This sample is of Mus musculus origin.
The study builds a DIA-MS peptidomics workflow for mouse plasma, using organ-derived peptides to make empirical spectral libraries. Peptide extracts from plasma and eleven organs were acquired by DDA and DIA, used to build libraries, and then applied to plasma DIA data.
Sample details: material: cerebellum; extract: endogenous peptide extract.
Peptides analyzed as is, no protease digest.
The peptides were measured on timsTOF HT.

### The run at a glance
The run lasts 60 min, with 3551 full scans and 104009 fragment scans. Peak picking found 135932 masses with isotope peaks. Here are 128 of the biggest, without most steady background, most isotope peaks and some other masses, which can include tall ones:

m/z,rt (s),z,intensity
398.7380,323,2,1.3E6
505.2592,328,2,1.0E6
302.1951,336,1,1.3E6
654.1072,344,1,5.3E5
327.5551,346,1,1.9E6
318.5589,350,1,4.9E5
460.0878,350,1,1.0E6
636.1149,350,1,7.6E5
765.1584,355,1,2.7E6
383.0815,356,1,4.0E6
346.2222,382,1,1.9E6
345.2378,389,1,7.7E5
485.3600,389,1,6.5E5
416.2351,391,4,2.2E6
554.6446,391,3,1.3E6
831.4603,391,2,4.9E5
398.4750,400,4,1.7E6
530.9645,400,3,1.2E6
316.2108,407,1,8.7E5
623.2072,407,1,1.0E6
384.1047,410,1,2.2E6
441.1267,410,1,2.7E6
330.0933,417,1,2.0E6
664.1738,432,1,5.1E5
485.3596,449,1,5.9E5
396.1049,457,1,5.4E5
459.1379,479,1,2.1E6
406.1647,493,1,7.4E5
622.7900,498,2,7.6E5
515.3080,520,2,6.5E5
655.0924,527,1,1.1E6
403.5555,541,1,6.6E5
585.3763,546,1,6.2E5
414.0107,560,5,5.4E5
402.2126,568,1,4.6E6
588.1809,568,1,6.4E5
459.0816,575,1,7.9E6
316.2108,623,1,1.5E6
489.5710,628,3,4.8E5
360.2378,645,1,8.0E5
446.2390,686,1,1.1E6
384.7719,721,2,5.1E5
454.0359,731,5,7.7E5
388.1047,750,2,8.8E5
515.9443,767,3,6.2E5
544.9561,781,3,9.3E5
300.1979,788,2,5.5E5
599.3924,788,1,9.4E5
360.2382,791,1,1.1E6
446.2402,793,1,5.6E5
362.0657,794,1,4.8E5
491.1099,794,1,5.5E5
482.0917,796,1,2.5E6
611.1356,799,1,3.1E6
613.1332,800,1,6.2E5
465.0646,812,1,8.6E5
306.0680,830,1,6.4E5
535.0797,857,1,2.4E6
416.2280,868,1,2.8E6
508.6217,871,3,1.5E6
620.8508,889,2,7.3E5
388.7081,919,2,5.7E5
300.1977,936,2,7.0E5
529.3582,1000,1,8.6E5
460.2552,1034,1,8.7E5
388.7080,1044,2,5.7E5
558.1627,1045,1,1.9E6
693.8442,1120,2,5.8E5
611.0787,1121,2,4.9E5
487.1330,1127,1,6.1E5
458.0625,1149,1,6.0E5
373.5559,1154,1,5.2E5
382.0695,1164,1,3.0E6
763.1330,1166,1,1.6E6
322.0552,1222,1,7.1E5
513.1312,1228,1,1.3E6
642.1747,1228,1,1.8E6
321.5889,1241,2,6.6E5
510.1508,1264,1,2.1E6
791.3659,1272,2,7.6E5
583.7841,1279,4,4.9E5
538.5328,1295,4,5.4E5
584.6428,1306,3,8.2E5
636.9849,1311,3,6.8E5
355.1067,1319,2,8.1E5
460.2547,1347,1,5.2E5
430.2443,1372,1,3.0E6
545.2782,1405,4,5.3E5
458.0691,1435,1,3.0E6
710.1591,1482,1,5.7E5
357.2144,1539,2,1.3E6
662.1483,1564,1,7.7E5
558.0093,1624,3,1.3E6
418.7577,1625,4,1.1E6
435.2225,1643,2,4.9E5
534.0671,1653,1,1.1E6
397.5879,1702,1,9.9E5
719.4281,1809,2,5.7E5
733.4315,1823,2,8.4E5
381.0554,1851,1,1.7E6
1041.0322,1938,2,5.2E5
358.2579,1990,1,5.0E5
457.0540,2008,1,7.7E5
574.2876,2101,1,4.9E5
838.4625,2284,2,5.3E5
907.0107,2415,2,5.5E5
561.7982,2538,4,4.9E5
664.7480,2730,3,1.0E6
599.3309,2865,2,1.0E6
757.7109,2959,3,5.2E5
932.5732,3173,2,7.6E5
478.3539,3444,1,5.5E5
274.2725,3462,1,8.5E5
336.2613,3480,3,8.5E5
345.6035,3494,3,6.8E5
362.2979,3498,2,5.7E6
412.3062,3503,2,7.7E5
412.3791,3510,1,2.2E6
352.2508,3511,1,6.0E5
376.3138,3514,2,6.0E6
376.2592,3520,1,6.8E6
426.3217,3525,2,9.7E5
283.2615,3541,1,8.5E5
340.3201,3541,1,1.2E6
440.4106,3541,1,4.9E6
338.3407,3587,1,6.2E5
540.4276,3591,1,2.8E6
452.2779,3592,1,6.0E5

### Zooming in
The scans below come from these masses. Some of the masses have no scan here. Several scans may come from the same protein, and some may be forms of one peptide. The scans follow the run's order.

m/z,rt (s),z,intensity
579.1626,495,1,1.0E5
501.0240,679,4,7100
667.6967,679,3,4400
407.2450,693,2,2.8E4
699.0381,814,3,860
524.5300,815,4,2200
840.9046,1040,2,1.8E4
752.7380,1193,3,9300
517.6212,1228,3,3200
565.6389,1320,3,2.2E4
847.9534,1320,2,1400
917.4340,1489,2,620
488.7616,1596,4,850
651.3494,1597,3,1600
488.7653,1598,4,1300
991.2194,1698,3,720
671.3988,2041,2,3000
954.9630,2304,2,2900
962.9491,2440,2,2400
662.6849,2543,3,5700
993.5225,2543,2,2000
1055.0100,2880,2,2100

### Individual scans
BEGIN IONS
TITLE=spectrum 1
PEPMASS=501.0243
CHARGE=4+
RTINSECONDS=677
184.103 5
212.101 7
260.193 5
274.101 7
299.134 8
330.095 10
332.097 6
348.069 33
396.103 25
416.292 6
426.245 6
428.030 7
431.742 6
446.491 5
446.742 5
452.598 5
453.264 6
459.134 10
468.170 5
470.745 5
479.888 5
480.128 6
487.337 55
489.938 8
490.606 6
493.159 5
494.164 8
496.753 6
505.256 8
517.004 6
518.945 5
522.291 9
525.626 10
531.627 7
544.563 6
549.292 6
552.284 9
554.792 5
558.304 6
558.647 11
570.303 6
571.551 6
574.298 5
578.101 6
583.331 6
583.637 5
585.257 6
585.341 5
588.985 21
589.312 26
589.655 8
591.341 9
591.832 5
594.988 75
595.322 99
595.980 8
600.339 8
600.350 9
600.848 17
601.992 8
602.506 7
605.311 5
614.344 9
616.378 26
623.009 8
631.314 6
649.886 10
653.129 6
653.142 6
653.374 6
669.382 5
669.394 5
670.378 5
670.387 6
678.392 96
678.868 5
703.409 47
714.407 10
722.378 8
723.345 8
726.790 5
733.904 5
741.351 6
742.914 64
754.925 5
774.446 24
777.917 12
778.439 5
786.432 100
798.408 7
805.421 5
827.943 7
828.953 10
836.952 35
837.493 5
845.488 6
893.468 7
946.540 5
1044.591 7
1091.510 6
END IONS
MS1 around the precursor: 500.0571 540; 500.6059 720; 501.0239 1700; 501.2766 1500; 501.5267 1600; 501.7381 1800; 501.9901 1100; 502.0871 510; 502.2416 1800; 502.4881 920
ID: TVQTSEGVRPTAASEARLK (99%)
From: AFG1-like ATPase (Afg1l, Q3V384)
Fragment assignments: 260.193 (y2) | 416.292 (y3) | 487.337 (y4) | 616.378 (y5) | 703.409 (y6) | 774.446 (y7) | 845.488 (y8) | 946.540 (y9) | 522.291 (y10(2+)) | 600.350 (y11(2+)) | 649.886 (y12(2+)) | 678.392 (y13(2+)) | 452.598 (y13(3+)) | 742.914 (y14(2+)) | 786.432 (y15(2+)) | 836.952 (y16(2+)) | 558.304 (y16(3+)) | 591.341 (y11-H2O(2+)) | 591.832 (y11-NH3(2+)) | 669.382 (y13-H2O(2+)) | 733.904 (y14-H2O(2+)) | 777.917 (y15-NH3(2+)) | 827.943 (y16-H2O(2+)) | 470.745 (b9-H2O(2+)) | 605.311 (b12-H2O(2+)) | 426.245 (internal-RPTA)

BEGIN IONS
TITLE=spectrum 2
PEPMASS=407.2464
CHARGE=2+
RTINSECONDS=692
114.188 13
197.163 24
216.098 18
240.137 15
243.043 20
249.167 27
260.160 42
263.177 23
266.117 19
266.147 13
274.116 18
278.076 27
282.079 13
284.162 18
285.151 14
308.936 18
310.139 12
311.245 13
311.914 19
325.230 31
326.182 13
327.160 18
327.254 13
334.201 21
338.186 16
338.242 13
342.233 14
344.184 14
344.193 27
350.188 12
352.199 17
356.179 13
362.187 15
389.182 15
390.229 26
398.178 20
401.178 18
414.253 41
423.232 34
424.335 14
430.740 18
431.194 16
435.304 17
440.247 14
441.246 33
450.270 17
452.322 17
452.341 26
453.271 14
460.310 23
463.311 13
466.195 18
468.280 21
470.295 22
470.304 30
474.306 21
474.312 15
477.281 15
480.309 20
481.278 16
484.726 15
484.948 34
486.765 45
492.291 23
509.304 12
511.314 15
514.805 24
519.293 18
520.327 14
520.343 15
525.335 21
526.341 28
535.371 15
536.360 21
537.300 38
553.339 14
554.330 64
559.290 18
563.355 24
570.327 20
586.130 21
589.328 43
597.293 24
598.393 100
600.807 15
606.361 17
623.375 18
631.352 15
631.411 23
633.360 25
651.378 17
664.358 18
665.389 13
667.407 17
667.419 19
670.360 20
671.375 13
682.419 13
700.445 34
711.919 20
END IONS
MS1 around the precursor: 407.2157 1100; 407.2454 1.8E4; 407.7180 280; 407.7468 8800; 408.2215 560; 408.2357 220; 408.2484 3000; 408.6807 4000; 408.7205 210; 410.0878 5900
ID: NTKPLLQ (60%)
Fragment assignments: 260.160 (y2) | 470.295 (y4) | 598.393 (y5) | 216.098 (b2) | 344.193 (b3) | 441.246 (b4) | 554.330 (b5) | 667.419 (b6) | 453.271 (y4-NH3) | 682.419 (y6-NH3) | 326.182 (b3-H2O) | 423.232 (b4-H2O) | 537.300 (b5-NH3) | 452.322 (internal-KPLL)

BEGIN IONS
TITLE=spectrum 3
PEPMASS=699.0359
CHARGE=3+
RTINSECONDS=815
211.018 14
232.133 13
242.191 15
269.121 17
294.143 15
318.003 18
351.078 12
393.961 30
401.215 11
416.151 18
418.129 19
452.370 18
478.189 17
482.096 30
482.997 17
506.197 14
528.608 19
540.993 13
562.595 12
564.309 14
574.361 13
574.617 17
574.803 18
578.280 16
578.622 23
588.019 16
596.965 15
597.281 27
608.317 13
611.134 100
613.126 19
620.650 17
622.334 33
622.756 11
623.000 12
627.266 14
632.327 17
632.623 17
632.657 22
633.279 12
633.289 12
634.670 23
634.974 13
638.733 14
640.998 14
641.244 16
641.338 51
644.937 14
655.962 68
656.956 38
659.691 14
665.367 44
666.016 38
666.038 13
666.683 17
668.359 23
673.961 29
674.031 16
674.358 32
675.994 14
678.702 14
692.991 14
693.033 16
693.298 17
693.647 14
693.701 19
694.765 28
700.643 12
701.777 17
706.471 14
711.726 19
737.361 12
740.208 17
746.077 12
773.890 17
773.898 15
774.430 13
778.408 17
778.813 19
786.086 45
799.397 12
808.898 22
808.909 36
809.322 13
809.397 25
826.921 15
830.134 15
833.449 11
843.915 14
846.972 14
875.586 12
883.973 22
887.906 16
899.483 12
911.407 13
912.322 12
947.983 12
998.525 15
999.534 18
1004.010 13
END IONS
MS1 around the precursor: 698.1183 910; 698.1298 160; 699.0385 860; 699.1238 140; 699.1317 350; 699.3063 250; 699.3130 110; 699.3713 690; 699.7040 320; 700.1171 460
ID: VTEAFKRDTNSKKMNLGVG (90%)
From: Aspartate aminotransferase, mitochondrial (Got2, P05202)
Fragment assignments: 232.133 (y3) | 574.803 (y11(2+)) | 632.327 (y12(2+)) | 774.430 (y14(2+)) | 947.983 (y17(2+)) | 998.525 (y18(2+)) | 666.016 (y18(3+)) | 693.033 (parent-H2O(3+))

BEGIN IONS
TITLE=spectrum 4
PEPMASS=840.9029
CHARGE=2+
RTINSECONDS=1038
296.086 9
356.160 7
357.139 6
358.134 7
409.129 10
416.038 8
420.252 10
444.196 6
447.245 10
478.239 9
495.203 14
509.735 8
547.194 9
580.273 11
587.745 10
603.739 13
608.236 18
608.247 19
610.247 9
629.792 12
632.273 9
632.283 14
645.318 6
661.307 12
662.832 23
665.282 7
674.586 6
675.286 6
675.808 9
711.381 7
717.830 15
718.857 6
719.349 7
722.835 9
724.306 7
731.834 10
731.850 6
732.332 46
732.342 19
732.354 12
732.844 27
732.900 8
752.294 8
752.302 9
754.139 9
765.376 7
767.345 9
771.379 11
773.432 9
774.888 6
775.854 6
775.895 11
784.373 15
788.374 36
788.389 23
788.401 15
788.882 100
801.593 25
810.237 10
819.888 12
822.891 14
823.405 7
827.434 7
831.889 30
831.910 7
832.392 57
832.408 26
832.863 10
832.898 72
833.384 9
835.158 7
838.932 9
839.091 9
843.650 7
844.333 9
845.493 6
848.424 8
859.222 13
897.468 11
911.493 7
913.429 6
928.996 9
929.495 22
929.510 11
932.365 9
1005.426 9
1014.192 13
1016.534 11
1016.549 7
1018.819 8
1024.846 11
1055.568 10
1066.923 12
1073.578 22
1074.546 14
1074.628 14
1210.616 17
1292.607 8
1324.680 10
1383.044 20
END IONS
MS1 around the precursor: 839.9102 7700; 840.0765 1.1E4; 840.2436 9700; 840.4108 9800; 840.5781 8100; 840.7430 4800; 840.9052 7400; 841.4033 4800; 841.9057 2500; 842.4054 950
ID: [Acetyl]-ANENHGSPREGASLLS (99%)
From: mRNA (2'-O-methyladenosine-N(6)-)-methyltransferase (Pcif1, P59114)
Fragment assignments: 929.510 (y9) | 1016.534 (y10) | 1210.616 (y12) | 662.832 (y13(2+)) | 784.373 (y15(2+)) | 357.139 (b3) | 608.247 (b5) | 752.294 (b7) | 675.286 (b13(2+)) | 731.834 (b14(2+)) | 788.374 (b15(2+)) | 911.493 (y9-H2O) | 775.854 (y15-NH3(2+)) | 587.745 (b11-NH3(2+)) | 722.835 (b14-H2O(2+)) | 831.889 (parent-H2O(2+)) | 832.392 (parent-NH3(2+)) | 358.134 (internal-NEN) | 832.898 (parent-NH3(2+) iso1)

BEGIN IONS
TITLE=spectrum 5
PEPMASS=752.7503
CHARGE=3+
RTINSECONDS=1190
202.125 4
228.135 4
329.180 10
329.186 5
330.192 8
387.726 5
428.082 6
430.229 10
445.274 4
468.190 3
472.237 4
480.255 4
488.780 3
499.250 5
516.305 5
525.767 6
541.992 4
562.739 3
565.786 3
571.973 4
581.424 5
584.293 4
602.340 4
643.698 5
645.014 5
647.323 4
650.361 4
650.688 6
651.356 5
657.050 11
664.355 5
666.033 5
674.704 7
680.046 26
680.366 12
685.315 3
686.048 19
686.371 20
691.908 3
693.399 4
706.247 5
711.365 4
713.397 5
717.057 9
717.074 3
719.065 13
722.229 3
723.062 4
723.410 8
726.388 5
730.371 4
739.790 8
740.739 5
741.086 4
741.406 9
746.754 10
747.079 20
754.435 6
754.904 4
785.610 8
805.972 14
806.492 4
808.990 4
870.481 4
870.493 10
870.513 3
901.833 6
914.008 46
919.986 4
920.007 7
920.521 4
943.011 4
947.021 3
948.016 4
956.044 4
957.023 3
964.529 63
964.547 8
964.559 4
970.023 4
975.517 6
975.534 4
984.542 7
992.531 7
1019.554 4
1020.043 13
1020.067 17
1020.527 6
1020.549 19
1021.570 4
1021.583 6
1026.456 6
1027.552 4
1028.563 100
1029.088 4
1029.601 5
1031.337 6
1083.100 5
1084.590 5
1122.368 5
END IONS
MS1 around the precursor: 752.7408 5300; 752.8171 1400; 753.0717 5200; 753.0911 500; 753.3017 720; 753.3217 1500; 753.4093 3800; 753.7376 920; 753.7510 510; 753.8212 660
Relative to scan 1, this peptide measures about 255.16 Da heavier. Shifted by that mass, divided by the ion's charge: that scan's y7 to 1029.601 (y10 here), y13(2+) to 805.972 (y16(2+) here), y14(2+) to 870.493 (y17(2+) here), y15(2+) to 914.008 (y18(2+) here), y16(2+) to 964.529 (y19(2+) here).
ID: TVQTSEGVRPTAASEARLKALA (90%)
From: AFG1-like ATPase (Afg1l, Q3V384)
Fragment assignments: 1029.601 (y10) | 805.972 (y16(2+)) | 870.493 (y17(2+)) | 914.008 (y18(2+)) | 964.529 (y19(2+)) | 1028.563 (y20(2+)) | 719.065 (y21(3+)) | 329.180 (b3) | 430.229 (b4) | 1027.552 (b20(2+)) | 1019.554 (y20-H2O(2+)) | 1020.043 (y20-NH3(2+)) | 499.250 (b5-H2O) | 685.315 (b7-H2O) | 746.754 (parent-H2O(3+)) | 747.079 (parent-NH3(3+)) | 1020.549 (y20-NH3(2+) iso1)

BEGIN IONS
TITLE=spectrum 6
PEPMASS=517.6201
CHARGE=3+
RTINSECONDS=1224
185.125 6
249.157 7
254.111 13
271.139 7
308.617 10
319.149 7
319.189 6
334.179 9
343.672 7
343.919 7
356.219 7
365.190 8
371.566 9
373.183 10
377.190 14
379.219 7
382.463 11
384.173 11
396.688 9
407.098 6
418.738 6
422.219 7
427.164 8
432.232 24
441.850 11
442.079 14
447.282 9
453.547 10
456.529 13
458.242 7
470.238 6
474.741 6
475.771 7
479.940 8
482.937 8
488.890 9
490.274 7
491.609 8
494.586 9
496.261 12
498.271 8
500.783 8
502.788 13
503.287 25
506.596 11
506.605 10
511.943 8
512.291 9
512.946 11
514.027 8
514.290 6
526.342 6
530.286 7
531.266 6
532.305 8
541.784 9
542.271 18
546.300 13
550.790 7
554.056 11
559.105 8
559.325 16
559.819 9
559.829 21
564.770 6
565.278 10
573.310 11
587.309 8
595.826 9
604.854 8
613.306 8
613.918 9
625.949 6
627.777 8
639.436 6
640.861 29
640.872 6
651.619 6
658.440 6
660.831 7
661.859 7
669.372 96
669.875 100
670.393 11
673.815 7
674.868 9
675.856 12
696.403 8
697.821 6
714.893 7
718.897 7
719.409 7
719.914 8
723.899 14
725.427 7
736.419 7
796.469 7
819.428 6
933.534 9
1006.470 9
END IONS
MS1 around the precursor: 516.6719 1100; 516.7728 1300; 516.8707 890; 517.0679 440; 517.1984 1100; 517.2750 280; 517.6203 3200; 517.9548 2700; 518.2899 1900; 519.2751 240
ID: NVGYLAHAIHQVTK (99%)
From: Aspartate aminotransferase, mitochondrial (Got2, P05202)
Fragment assignments: 725.427 (y6) | 796.469 (y7) | 933.534 (y8) | 502.788 (y9(2+)) | 559.325 (y10(2+)) | 640.861 (y11(2+)) | 669.372 (y12(2+)) | 718.897 (y13(2+)) | 271.139 (b3) | 254.111 (b3-NH3) | 511.943 (parent-NH3(3+)) | 559.829 (y10(2+) iso1) | 669.875 (y12(2+) iso1)

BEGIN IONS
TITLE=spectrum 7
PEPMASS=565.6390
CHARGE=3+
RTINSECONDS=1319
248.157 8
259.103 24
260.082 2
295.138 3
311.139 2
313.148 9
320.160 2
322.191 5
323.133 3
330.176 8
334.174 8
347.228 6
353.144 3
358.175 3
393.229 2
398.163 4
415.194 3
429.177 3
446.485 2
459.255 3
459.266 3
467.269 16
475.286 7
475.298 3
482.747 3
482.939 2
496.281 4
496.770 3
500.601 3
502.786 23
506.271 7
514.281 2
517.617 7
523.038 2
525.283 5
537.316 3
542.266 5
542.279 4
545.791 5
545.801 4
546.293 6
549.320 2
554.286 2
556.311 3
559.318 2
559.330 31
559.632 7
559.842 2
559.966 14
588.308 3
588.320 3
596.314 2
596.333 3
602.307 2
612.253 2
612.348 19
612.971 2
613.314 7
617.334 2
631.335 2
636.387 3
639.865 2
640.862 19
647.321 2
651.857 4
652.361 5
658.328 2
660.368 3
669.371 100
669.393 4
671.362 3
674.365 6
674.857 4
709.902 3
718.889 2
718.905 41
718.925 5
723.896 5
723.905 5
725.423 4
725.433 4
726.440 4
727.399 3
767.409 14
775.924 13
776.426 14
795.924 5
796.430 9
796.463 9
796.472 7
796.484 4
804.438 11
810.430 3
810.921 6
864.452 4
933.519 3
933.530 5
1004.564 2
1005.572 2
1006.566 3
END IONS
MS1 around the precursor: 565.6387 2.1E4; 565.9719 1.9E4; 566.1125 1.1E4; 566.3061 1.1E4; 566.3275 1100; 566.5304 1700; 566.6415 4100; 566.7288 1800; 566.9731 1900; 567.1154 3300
Compared with scan 6, this peptide measures about 144.06 Da heavier. Shared peaks include scan 6's y6, y7, y8, y9(2+), y10(2+), y11(2+), y12(2+) and y13(2+). Shifted by that mass: that scan's b3 to 415.194 (b5 here).
ID: SGNVGYLAHAIHQVTK (99%)
From: Aspartate aminotransferase, mitochondrial (Got2, P05202)
Fragment assignments: 248.157 (y2) | 347.228 (y3) | 475.286 (y4) | 612.348 (y5) | 725.433 (y6) | 796.472 (y7) | 933.530 (y8) | 467.269 (y8(2+)) | 1004.564 (y9) | 502.786 (y9(2+)) | 559.330 (y10(2+)) | 640.862 (y11(2+)) | 669.371 (y12(2+)) | 718.905 (y13(2+)) | 775.924 (y14(2+)) | 517.617 (y14(3+)) | 804.438 (y15(2+)) | 259.103 (b3) | 358.175 (b4) | 415.194 (b5) | 542.279 (b11(2+)) | 660.368 (y12-H2O(2+)) | 709.902 (y13-H2O(2+)) | 767.409 (y14-NH3(2+)) | 795.924 (y15-NH3(2+)) | 398.163 (b5-NH3) | 602.307 (b12-NH3(2+)) | 330.176 (a4) | 559.632 (parent-H2O(3+)) | 559.966 (parent-NH3(3+)) | 320.160 (internal-VGY) | 322.191 (internal-LAH) | 334.174 (internal-GYL) | 776.426 (y14(2+) iso1) | 796.430 (y15-NH3(2+) iso1) | 1005.572 (y9 iso1)

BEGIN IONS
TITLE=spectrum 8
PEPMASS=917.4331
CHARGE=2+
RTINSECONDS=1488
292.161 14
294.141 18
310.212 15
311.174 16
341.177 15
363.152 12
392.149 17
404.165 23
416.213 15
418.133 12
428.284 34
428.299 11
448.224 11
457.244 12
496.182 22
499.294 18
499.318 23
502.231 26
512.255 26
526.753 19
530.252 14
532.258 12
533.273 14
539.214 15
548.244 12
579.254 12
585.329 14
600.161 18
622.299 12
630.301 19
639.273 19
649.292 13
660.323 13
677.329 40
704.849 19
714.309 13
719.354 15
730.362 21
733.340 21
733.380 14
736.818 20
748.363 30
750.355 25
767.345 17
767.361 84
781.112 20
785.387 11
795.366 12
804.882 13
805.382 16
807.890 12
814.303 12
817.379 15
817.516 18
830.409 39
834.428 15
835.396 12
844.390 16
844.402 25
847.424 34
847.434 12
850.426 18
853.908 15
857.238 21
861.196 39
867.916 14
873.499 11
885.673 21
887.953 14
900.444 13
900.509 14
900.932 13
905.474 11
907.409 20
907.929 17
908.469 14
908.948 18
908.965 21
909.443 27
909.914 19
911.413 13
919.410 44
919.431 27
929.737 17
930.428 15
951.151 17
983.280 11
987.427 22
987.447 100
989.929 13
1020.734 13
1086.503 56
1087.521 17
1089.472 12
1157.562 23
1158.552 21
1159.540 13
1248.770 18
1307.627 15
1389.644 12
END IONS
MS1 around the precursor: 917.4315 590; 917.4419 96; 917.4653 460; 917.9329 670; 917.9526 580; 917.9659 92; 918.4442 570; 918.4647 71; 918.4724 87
ID: VTQSNFAVGYKTDEFQ (99%)
From: Non-selective voltage-gated ion channel VDAC1 (Vdac1, Q60932)
Fragment assignments: 294.141 (y2) | 639.273 (y5) | 767.361 (y6) | 930.428 (y7) | 987.447 (y8) | 1086.503 (y9) | 1157.562 (y10) | 817.379 (y14(2+)) | 867.916 (y15(2+)) | 416.213 (b4) | 530.252 (b5) | 677.329 (b6) | 748.363 (b7) | 847.434 (b8) | 844.402 (b15(2+)) | 311.174 (b3-H2O) | 512.255 (b5-H2O) | 730.362 (b7-H2O) | 830.409 (b8-NH3) | 835.396 (b15-H2O(2+)) | 392.149 (internal-DEF)

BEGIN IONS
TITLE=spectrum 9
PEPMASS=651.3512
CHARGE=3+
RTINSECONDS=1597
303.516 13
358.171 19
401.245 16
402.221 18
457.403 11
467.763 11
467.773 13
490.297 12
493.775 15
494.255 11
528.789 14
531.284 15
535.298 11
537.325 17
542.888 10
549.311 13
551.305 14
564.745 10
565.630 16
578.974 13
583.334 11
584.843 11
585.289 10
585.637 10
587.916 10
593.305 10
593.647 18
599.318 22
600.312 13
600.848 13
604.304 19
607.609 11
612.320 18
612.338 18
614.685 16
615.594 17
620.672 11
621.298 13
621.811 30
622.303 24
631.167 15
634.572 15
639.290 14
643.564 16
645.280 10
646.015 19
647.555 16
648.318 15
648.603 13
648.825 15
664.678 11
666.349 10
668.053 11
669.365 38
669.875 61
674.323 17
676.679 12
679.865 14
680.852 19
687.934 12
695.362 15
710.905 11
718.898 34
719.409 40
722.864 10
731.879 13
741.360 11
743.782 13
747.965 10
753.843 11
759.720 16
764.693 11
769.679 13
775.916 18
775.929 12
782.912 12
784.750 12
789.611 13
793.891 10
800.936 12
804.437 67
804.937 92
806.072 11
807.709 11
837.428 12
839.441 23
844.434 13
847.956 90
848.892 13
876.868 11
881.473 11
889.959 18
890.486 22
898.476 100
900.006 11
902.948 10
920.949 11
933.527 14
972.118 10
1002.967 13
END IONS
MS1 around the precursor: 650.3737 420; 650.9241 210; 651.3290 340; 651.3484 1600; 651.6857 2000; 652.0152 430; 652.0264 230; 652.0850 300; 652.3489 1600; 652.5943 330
Relative to scan 7, the neutral mass is about 257.14 Da heavier. Recurring here: that scan's y5, y8, y12(2+), y13(2+), y14(2+) and y15(2+).
ID: GVTSGNVGYLAHAIHQVTK (90%)
From: Aspartate aminotransferase, mitochondrial (Got2, P05202)
Fragment assignments: 612.338 (y5) | 933.527 (y8) | 669.365 (y12(2+)) | 718.898 (y13(2+)) | 775.929 (y14(2+)) | 804.437 (y15(2+)) | 847.956 (y16(2+)) | 898.476 (y17(2+)) | 599.318 (y17(3+)) | 493.775 (y9-H2O(2+)) | 839.441 (y16-NH3(2+)) | 889.959 (y17-NH3(2+)) | 844.434 (b17-NH3(2+)) | 358.171 (internal-SGNV) | 804.937 (y15(2+) iso1)

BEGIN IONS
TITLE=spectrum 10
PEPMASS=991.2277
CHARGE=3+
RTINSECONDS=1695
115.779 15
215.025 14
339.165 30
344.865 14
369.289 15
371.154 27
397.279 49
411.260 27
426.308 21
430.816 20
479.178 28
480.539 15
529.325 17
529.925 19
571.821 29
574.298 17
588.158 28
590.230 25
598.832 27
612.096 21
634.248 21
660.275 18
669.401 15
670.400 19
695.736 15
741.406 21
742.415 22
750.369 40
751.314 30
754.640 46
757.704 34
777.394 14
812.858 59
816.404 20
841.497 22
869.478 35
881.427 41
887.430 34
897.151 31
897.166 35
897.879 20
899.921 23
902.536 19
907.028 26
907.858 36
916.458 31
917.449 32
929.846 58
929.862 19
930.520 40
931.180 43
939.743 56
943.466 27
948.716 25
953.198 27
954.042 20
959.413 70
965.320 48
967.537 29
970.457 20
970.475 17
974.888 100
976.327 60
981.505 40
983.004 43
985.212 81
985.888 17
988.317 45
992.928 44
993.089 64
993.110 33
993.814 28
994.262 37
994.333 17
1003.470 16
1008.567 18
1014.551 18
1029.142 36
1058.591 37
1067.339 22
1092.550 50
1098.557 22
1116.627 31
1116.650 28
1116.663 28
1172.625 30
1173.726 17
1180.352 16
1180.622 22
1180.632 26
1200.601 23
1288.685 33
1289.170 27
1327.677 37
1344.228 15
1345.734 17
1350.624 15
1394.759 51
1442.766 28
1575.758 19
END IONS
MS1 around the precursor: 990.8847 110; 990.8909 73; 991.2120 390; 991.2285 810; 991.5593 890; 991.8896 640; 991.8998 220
ID: unassigned

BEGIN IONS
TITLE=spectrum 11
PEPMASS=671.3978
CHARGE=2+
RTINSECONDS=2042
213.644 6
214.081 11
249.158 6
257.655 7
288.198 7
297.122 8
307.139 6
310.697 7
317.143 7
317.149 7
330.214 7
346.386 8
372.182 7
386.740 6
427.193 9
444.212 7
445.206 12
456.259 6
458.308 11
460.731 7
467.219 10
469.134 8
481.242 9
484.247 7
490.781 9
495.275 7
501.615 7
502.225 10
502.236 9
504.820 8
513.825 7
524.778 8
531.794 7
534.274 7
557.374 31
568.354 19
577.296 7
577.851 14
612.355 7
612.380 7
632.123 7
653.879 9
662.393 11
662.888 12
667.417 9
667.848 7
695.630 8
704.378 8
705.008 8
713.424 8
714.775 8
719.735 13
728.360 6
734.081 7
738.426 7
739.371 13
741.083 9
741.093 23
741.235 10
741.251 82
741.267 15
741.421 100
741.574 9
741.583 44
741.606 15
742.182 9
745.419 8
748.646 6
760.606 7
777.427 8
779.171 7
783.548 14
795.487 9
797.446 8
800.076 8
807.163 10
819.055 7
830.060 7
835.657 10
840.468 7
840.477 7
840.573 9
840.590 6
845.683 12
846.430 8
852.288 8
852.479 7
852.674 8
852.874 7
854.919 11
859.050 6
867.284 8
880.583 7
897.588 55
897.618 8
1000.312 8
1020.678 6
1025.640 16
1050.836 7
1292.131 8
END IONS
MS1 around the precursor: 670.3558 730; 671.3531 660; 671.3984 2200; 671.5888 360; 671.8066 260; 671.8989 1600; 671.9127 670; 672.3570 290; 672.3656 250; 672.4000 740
ID: STQQGGLIVGIIR (99%)
From: Rabphilin-3A (Rph3a, P47708)
Fragment assignments: 288.198 (y2) | 458.308 (y4) | 557.374 (y5) | 783.548 (y7) | 840.573 (y8) | 897.588 (y9) | 1025.640 (y10) | 317.143 (b3) | 445.206 (b4) | 502.225 (b5) | 504.820 (y10-NH3(2+)) | 427.193 (b4-H2O) | 662.393 (parent-H2O(2+)) | 662.888 (parent-NH3(2+))

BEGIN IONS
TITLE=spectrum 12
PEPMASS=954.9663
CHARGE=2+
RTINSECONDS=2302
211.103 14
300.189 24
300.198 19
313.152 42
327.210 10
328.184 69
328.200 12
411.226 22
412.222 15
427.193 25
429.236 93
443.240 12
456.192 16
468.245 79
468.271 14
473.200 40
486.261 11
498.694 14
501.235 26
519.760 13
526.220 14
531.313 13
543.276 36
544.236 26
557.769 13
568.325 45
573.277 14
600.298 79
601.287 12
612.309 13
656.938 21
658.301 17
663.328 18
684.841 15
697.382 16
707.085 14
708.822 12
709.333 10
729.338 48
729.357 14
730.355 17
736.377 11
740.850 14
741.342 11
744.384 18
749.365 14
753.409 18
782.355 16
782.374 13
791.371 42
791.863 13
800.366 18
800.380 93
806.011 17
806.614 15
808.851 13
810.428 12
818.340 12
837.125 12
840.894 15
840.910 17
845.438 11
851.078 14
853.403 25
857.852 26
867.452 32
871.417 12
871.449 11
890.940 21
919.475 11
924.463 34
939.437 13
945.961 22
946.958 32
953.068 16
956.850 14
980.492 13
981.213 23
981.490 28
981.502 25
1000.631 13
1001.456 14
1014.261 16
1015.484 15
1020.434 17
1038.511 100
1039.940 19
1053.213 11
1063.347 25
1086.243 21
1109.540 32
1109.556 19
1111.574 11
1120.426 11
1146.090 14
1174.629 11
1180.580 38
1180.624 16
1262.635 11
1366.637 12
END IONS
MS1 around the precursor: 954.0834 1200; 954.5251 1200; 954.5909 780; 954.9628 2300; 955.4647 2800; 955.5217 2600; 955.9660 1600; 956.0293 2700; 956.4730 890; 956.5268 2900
ID: [Acetyl]-SVVTGGGEAAGGGGGGGARVFF (99%)
From: Protein phosphatase 1 regulatory subunit 14C (Ppp1r14c, Q8R4S0)
Fragment assignments: 313.152 (y2) | 412.222 (y3) | 568.325 (y4) | 753.409 (y7) | 810.428 (y8) | 867.452 (y9) | 924.463 (y10) | 981.490 (y11) | 1038.511 (y12) | 519.760 (y12(2+)) | 1109.556 (y13) | 1180.580 (y14) | 1366.637 (y16) | 740.850 (y18(2+)) | 791.371 (y19(2+)) | 840.910 (y20(2+)) | 328.184 (b3) | 429.236 (b4) | 486.261 (b5) | 543.276 (b6) | 600.298 (b7) | 729.338 (b8) | 800.380 (b9) | 871.417 (b10) | 749.365 (b19(2+)) | 736.377 (y7-NH3) | 411.226 (b4-H2O) | 468.245 (b5-H2O) | 782.374 (b9-H2O) | 853.403 (b10-H2O) | 300.189 (a3) | 945.961 (parent-H2O(2+))

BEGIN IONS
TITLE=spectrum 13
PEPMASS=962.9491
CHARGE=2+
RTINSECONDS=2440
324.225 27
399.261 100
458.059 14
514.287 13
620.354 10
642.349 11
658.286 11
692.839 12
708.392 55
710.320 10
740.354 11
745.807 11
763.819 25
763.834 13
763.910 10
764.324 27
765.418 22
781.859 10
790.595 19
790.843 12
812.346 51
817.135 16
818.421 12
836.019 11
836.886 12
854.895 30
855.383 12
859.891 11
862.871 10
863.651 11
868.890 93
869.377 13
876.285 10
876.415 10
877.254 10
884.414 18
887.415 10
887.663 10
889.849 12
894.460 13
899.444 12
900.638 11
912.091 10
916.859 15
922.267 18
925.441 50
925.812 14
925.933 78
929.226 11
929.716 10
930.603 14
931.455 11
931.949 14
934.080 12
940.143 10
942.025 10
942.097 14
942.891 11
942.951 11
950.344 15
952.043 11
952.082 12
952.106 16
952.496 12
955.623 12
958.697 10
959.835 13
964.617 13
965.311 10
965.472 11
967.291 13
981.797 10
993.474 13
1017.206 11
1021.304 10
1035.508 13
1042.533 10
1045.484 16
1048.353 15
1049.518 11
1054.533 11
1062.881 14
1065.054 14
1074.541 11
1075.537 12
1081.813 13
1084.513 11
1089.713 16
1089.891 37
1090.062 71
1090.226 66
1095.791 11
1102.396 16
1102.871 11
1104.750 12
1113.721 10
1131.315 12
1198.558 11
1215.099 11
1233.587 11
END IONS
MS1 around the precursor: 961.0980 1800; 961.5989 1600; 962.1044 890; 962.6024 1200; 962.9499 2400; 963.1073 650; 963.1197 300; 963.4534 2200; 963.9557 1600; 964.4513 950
ID: SSWWTHVEM[Oxidation]GPPDPILG (99%)
From: Aspartate aminotransferase, mitochondrial (Got2, P05202)
Fragment assignments: 399.261 (y4) | 514.287 (y5) | 708.392 (y7) | 765.418 (y8) | 884.414 (b7) | 763.819 (b13(2+)) | 812.346 (b14(2+)) | 868.890 (b15(2+)) | 925.441 (b16(2+)) | 859.891 (b15-H2O(2+)) | 324.225 (internal-PIL) | 764.324 (b13(2+) iso1)

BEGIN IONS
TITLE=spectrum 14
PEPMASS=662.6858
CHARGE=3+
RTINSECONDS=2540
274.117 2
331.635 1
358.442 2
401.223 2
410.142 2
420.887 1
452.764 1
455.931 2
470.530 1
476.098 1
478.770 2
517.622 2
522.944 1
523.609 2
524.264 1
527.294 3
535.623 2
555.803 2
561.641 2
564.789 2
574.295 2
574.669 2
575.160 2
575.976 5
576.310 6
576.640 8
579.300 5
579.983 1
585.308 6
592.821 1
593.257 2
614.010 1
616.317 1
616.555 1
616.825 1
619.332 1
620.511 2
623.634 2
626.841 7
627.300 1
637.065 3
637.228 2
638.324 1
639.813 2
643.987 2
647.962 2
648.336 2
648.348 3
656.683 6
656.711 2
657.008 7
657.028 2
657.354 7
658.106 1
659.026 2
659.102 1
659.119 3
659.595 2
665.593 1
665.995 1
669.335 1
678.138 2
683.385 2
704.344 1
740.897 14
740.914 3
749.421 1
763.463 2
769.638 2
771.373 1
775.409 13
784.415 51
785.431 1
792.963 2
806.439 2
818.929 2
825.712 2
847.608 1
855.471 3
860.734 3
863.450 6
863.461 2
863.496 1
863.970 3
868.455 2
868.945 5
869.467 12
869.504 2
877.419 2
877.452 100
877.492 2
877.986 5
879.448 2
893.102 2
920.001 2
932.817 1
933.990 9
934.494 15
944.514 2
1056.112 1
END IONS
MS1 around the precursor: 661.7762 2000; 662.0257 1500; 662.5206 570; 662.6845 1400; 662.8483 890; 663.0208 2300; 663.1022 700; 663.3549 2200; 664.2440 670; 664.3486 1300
ID: DLQRVRGDLGAALDSWIT (90%)
From: Pro-thyrotropin-releasing hormone (Trh, Q62361)
Fragment assignments: 527.294 (b9(2+)) | 555.803 (b10(2+)) | 626.841 (b12(2+)) | 683.385 (b13(2+)) | 740.897 (b14(2+)) | 784.415 (b15(2+)) | 877.452 (b16(2+)) | 933.990 (b17(2+)) | 401.223 (y3-H2O) | 806.439 (y15-H2O(2+)) | 775.409 (b15-H2O(2+)) | 868.455 (b16-H2O(2+)) | 868.945 (b16-NH3(2+)) | 656.683 (parent-H2O(3+)) | 657.008 (parent-NH3(3+)) | 274.117 (internal-SW) | 934.494 (b17(2+) iso1)

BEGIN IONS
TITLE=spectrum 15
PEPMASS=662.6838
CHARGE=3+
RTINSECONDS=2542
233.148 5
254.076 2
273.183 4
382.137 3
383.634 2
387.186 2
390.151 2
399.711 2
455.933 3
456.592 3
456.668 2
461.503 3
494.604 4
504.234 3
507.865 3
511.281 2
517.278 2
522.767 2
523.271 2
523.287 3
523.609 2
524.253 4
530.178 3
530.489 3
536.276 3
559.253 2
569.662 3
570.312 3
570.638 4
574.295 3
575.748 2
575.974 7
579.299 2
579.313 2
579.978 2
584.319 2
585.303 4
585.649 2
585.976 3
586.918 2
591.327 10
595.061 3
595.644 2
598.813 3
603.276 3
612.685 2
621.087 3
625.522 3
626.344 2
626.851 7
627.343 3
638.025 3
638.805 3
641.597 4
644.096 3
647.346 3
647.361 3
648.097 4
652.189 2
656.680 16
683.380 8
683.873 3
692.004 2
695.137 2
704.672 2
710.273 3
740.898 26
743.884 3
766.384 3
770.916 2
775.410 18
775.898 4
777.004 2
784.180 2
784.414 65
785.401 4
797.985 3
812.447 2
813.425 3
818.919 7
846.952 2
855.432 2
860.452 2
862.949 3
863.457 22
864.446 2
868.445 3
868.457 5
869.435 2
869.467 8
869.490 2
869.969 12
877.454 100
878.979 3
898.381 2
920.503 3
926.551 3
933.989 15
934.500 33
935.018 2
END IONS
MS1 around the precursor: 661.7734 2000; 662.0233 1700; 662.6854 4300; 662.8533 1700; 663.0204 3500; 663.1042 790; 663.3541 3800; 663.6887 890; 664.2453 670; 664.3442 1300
The same precursor as scan 14 and at about the same time. Shared peaks include scan 14's b12(2+), b13(2+), b14(2+), b15(2+), b16(2+) and b17(2+).
ID: DLQRVRGDLGAALDSWIT (90%)
From: Pro-thyrotropin-releasing hormone (Trh, Q62361)
Fragment assignments: 233.148 (y2) | 591.327 (b11(2+)) | 626.851 (b12(2+)) | 683.380 (b13(2+)) | 740.898 (b14(2+)) | 784.414 (b15(2+)) | 877.454 (b16(2+)) | 933.989 (b17(2+)) | 603.276 (y5-H2O) | 775.410 (b15-H2O(2+)) | 775.898 (b15-NH3(2+)) | 868.445 (b16-H2O(2+)) | 656.680 (parent-H2O(3+)) | 387.186 (internal-ALDS)

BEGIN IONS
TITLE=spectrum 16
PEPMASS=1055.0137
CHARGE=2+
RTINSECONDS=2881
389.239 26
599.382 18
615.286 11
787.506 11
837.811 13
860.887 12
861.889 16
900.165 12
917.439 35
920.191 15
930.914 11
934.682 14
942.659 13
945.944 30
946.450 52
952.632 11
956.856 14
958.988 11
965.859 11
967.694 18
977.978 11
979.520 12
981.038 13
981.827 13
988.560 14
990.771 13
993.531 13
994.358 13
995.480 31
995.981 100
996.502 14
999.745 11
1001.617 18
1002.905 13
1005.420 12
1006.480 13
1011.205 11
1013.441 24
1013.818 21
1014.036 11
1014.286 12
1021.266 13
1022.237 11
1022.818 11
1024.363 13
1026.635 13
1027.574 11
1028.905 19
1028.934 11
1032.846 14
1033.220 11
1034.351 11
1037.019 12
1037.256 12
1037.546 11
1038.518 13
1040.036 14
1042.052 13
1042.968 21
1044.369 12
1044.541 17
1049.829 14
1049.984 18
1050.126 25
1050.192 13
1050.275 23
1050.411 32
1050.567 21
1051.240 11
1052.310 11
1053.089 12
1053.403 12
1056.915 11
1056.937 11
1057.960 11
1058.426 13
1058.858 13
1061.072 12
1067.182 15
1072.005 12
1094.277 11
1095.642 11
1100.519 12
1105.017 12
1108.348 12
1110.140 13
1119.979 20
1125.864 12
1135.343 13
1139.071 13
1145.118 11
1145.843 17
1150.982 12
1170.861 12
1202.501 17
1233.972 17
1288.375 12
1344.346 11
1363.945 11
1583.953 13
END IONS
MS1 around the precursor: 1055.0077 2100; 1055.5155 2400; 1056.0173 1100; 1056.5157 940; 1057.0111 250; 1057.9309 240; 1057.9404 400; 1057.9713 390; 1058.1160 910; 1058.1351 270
ID: SSWWTHVEMGPPDPILGVT (50%)
From: Aspartate aminotransferase, mitochondrial (Got2, P05202), if the peptide is right
Fragment assignments: 389.239 (y4) | 599.382 (y6) | 1013.441 (b8) | 860.887 (b15(2+)) | 917.439 (b16(2+)) | 945.944 (b17(2+)) | 995.480 (b18(2+)) | 958.988 (y17-H2O(2+)) | 946.450 (b17(2+) iso1)

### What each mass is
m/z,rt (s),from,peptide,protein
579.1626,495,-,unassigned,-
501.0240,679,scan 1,TVQTSEGVRPTAASEARLK,Afg1l
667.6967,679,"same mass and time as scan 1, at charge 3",TVQTSEGVRPTAASEARLK,Afg1l
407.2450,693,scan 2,NTKPLLQ (uncertain),-
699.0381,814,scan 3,VTEAFKRDTNSKKMNLGVG,Got2
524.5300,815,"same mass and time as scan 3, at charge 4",VTEAFKRDTNSKKMNLGVG,Got2
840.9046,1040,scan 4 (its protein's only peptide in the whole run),[Acetyl]-ANENHGSPREGASLLS,Pcif1 (rests on one peptide)
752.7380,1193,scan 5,TVQTSEGVRPTAASEARLKALA,Afg1l
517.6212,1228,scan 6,NVGYLAHAIHQVTK,Got2
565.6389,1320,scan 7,SGNVGYLAHAIHQVTK,Got2
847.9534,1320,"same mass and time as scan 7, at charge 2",SGNVGYLAHAIHQVTK,Got2
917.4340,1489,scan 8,VTQSNFAVGYKTDEFQ,Vdac1
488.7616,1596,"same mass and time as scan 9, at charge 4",GVTSGNVGYLAHAIHQVTK,Got2
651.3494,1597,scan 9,GVTSGNVGYLAHAIHQVTK,Got2
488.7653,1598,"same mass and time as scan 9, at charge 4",GVTSGNVGYLAHAIHQVTK,Got2
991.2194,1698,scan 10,unassigned,-
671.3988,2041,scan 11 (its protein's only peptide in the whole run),STQQGGLIVGIIR,Rph3a (rests on one peptide)
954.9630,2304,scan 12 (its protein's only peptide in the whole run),[Acetyl]-SVVTGGGEAAGGGGGGGARVFF,Ppp1r14c (rests on one peptide)
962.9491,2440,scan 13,SSWWTHVEM[Oxidation]GPPDPILG,Got2
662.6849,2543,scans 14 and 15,DLQRVRGDLGAALDSWIT,Trh
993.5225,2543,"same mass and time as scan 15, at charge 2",DLQRVRGDLGAALDSWIT,Trh
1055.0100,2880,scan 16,SSWWTHVEMGPPDPILGVT (uncertain),"Got2, if the peptide is right"

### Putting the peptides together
- Scans 1 and 5: 2 peptides of AFG1-like ATPase (Afg1l, Q3V384). These scans cover residues 49-70 of its 480 residues.
- Scans 3, 6, 7, 9 and 13: 5 peptides of Aspartate aminotransferase, mitochondrial (Got2, P05202). These scans cover residues 30-65 and 412-430 of its 430 residues. Scan 16 may belong here too.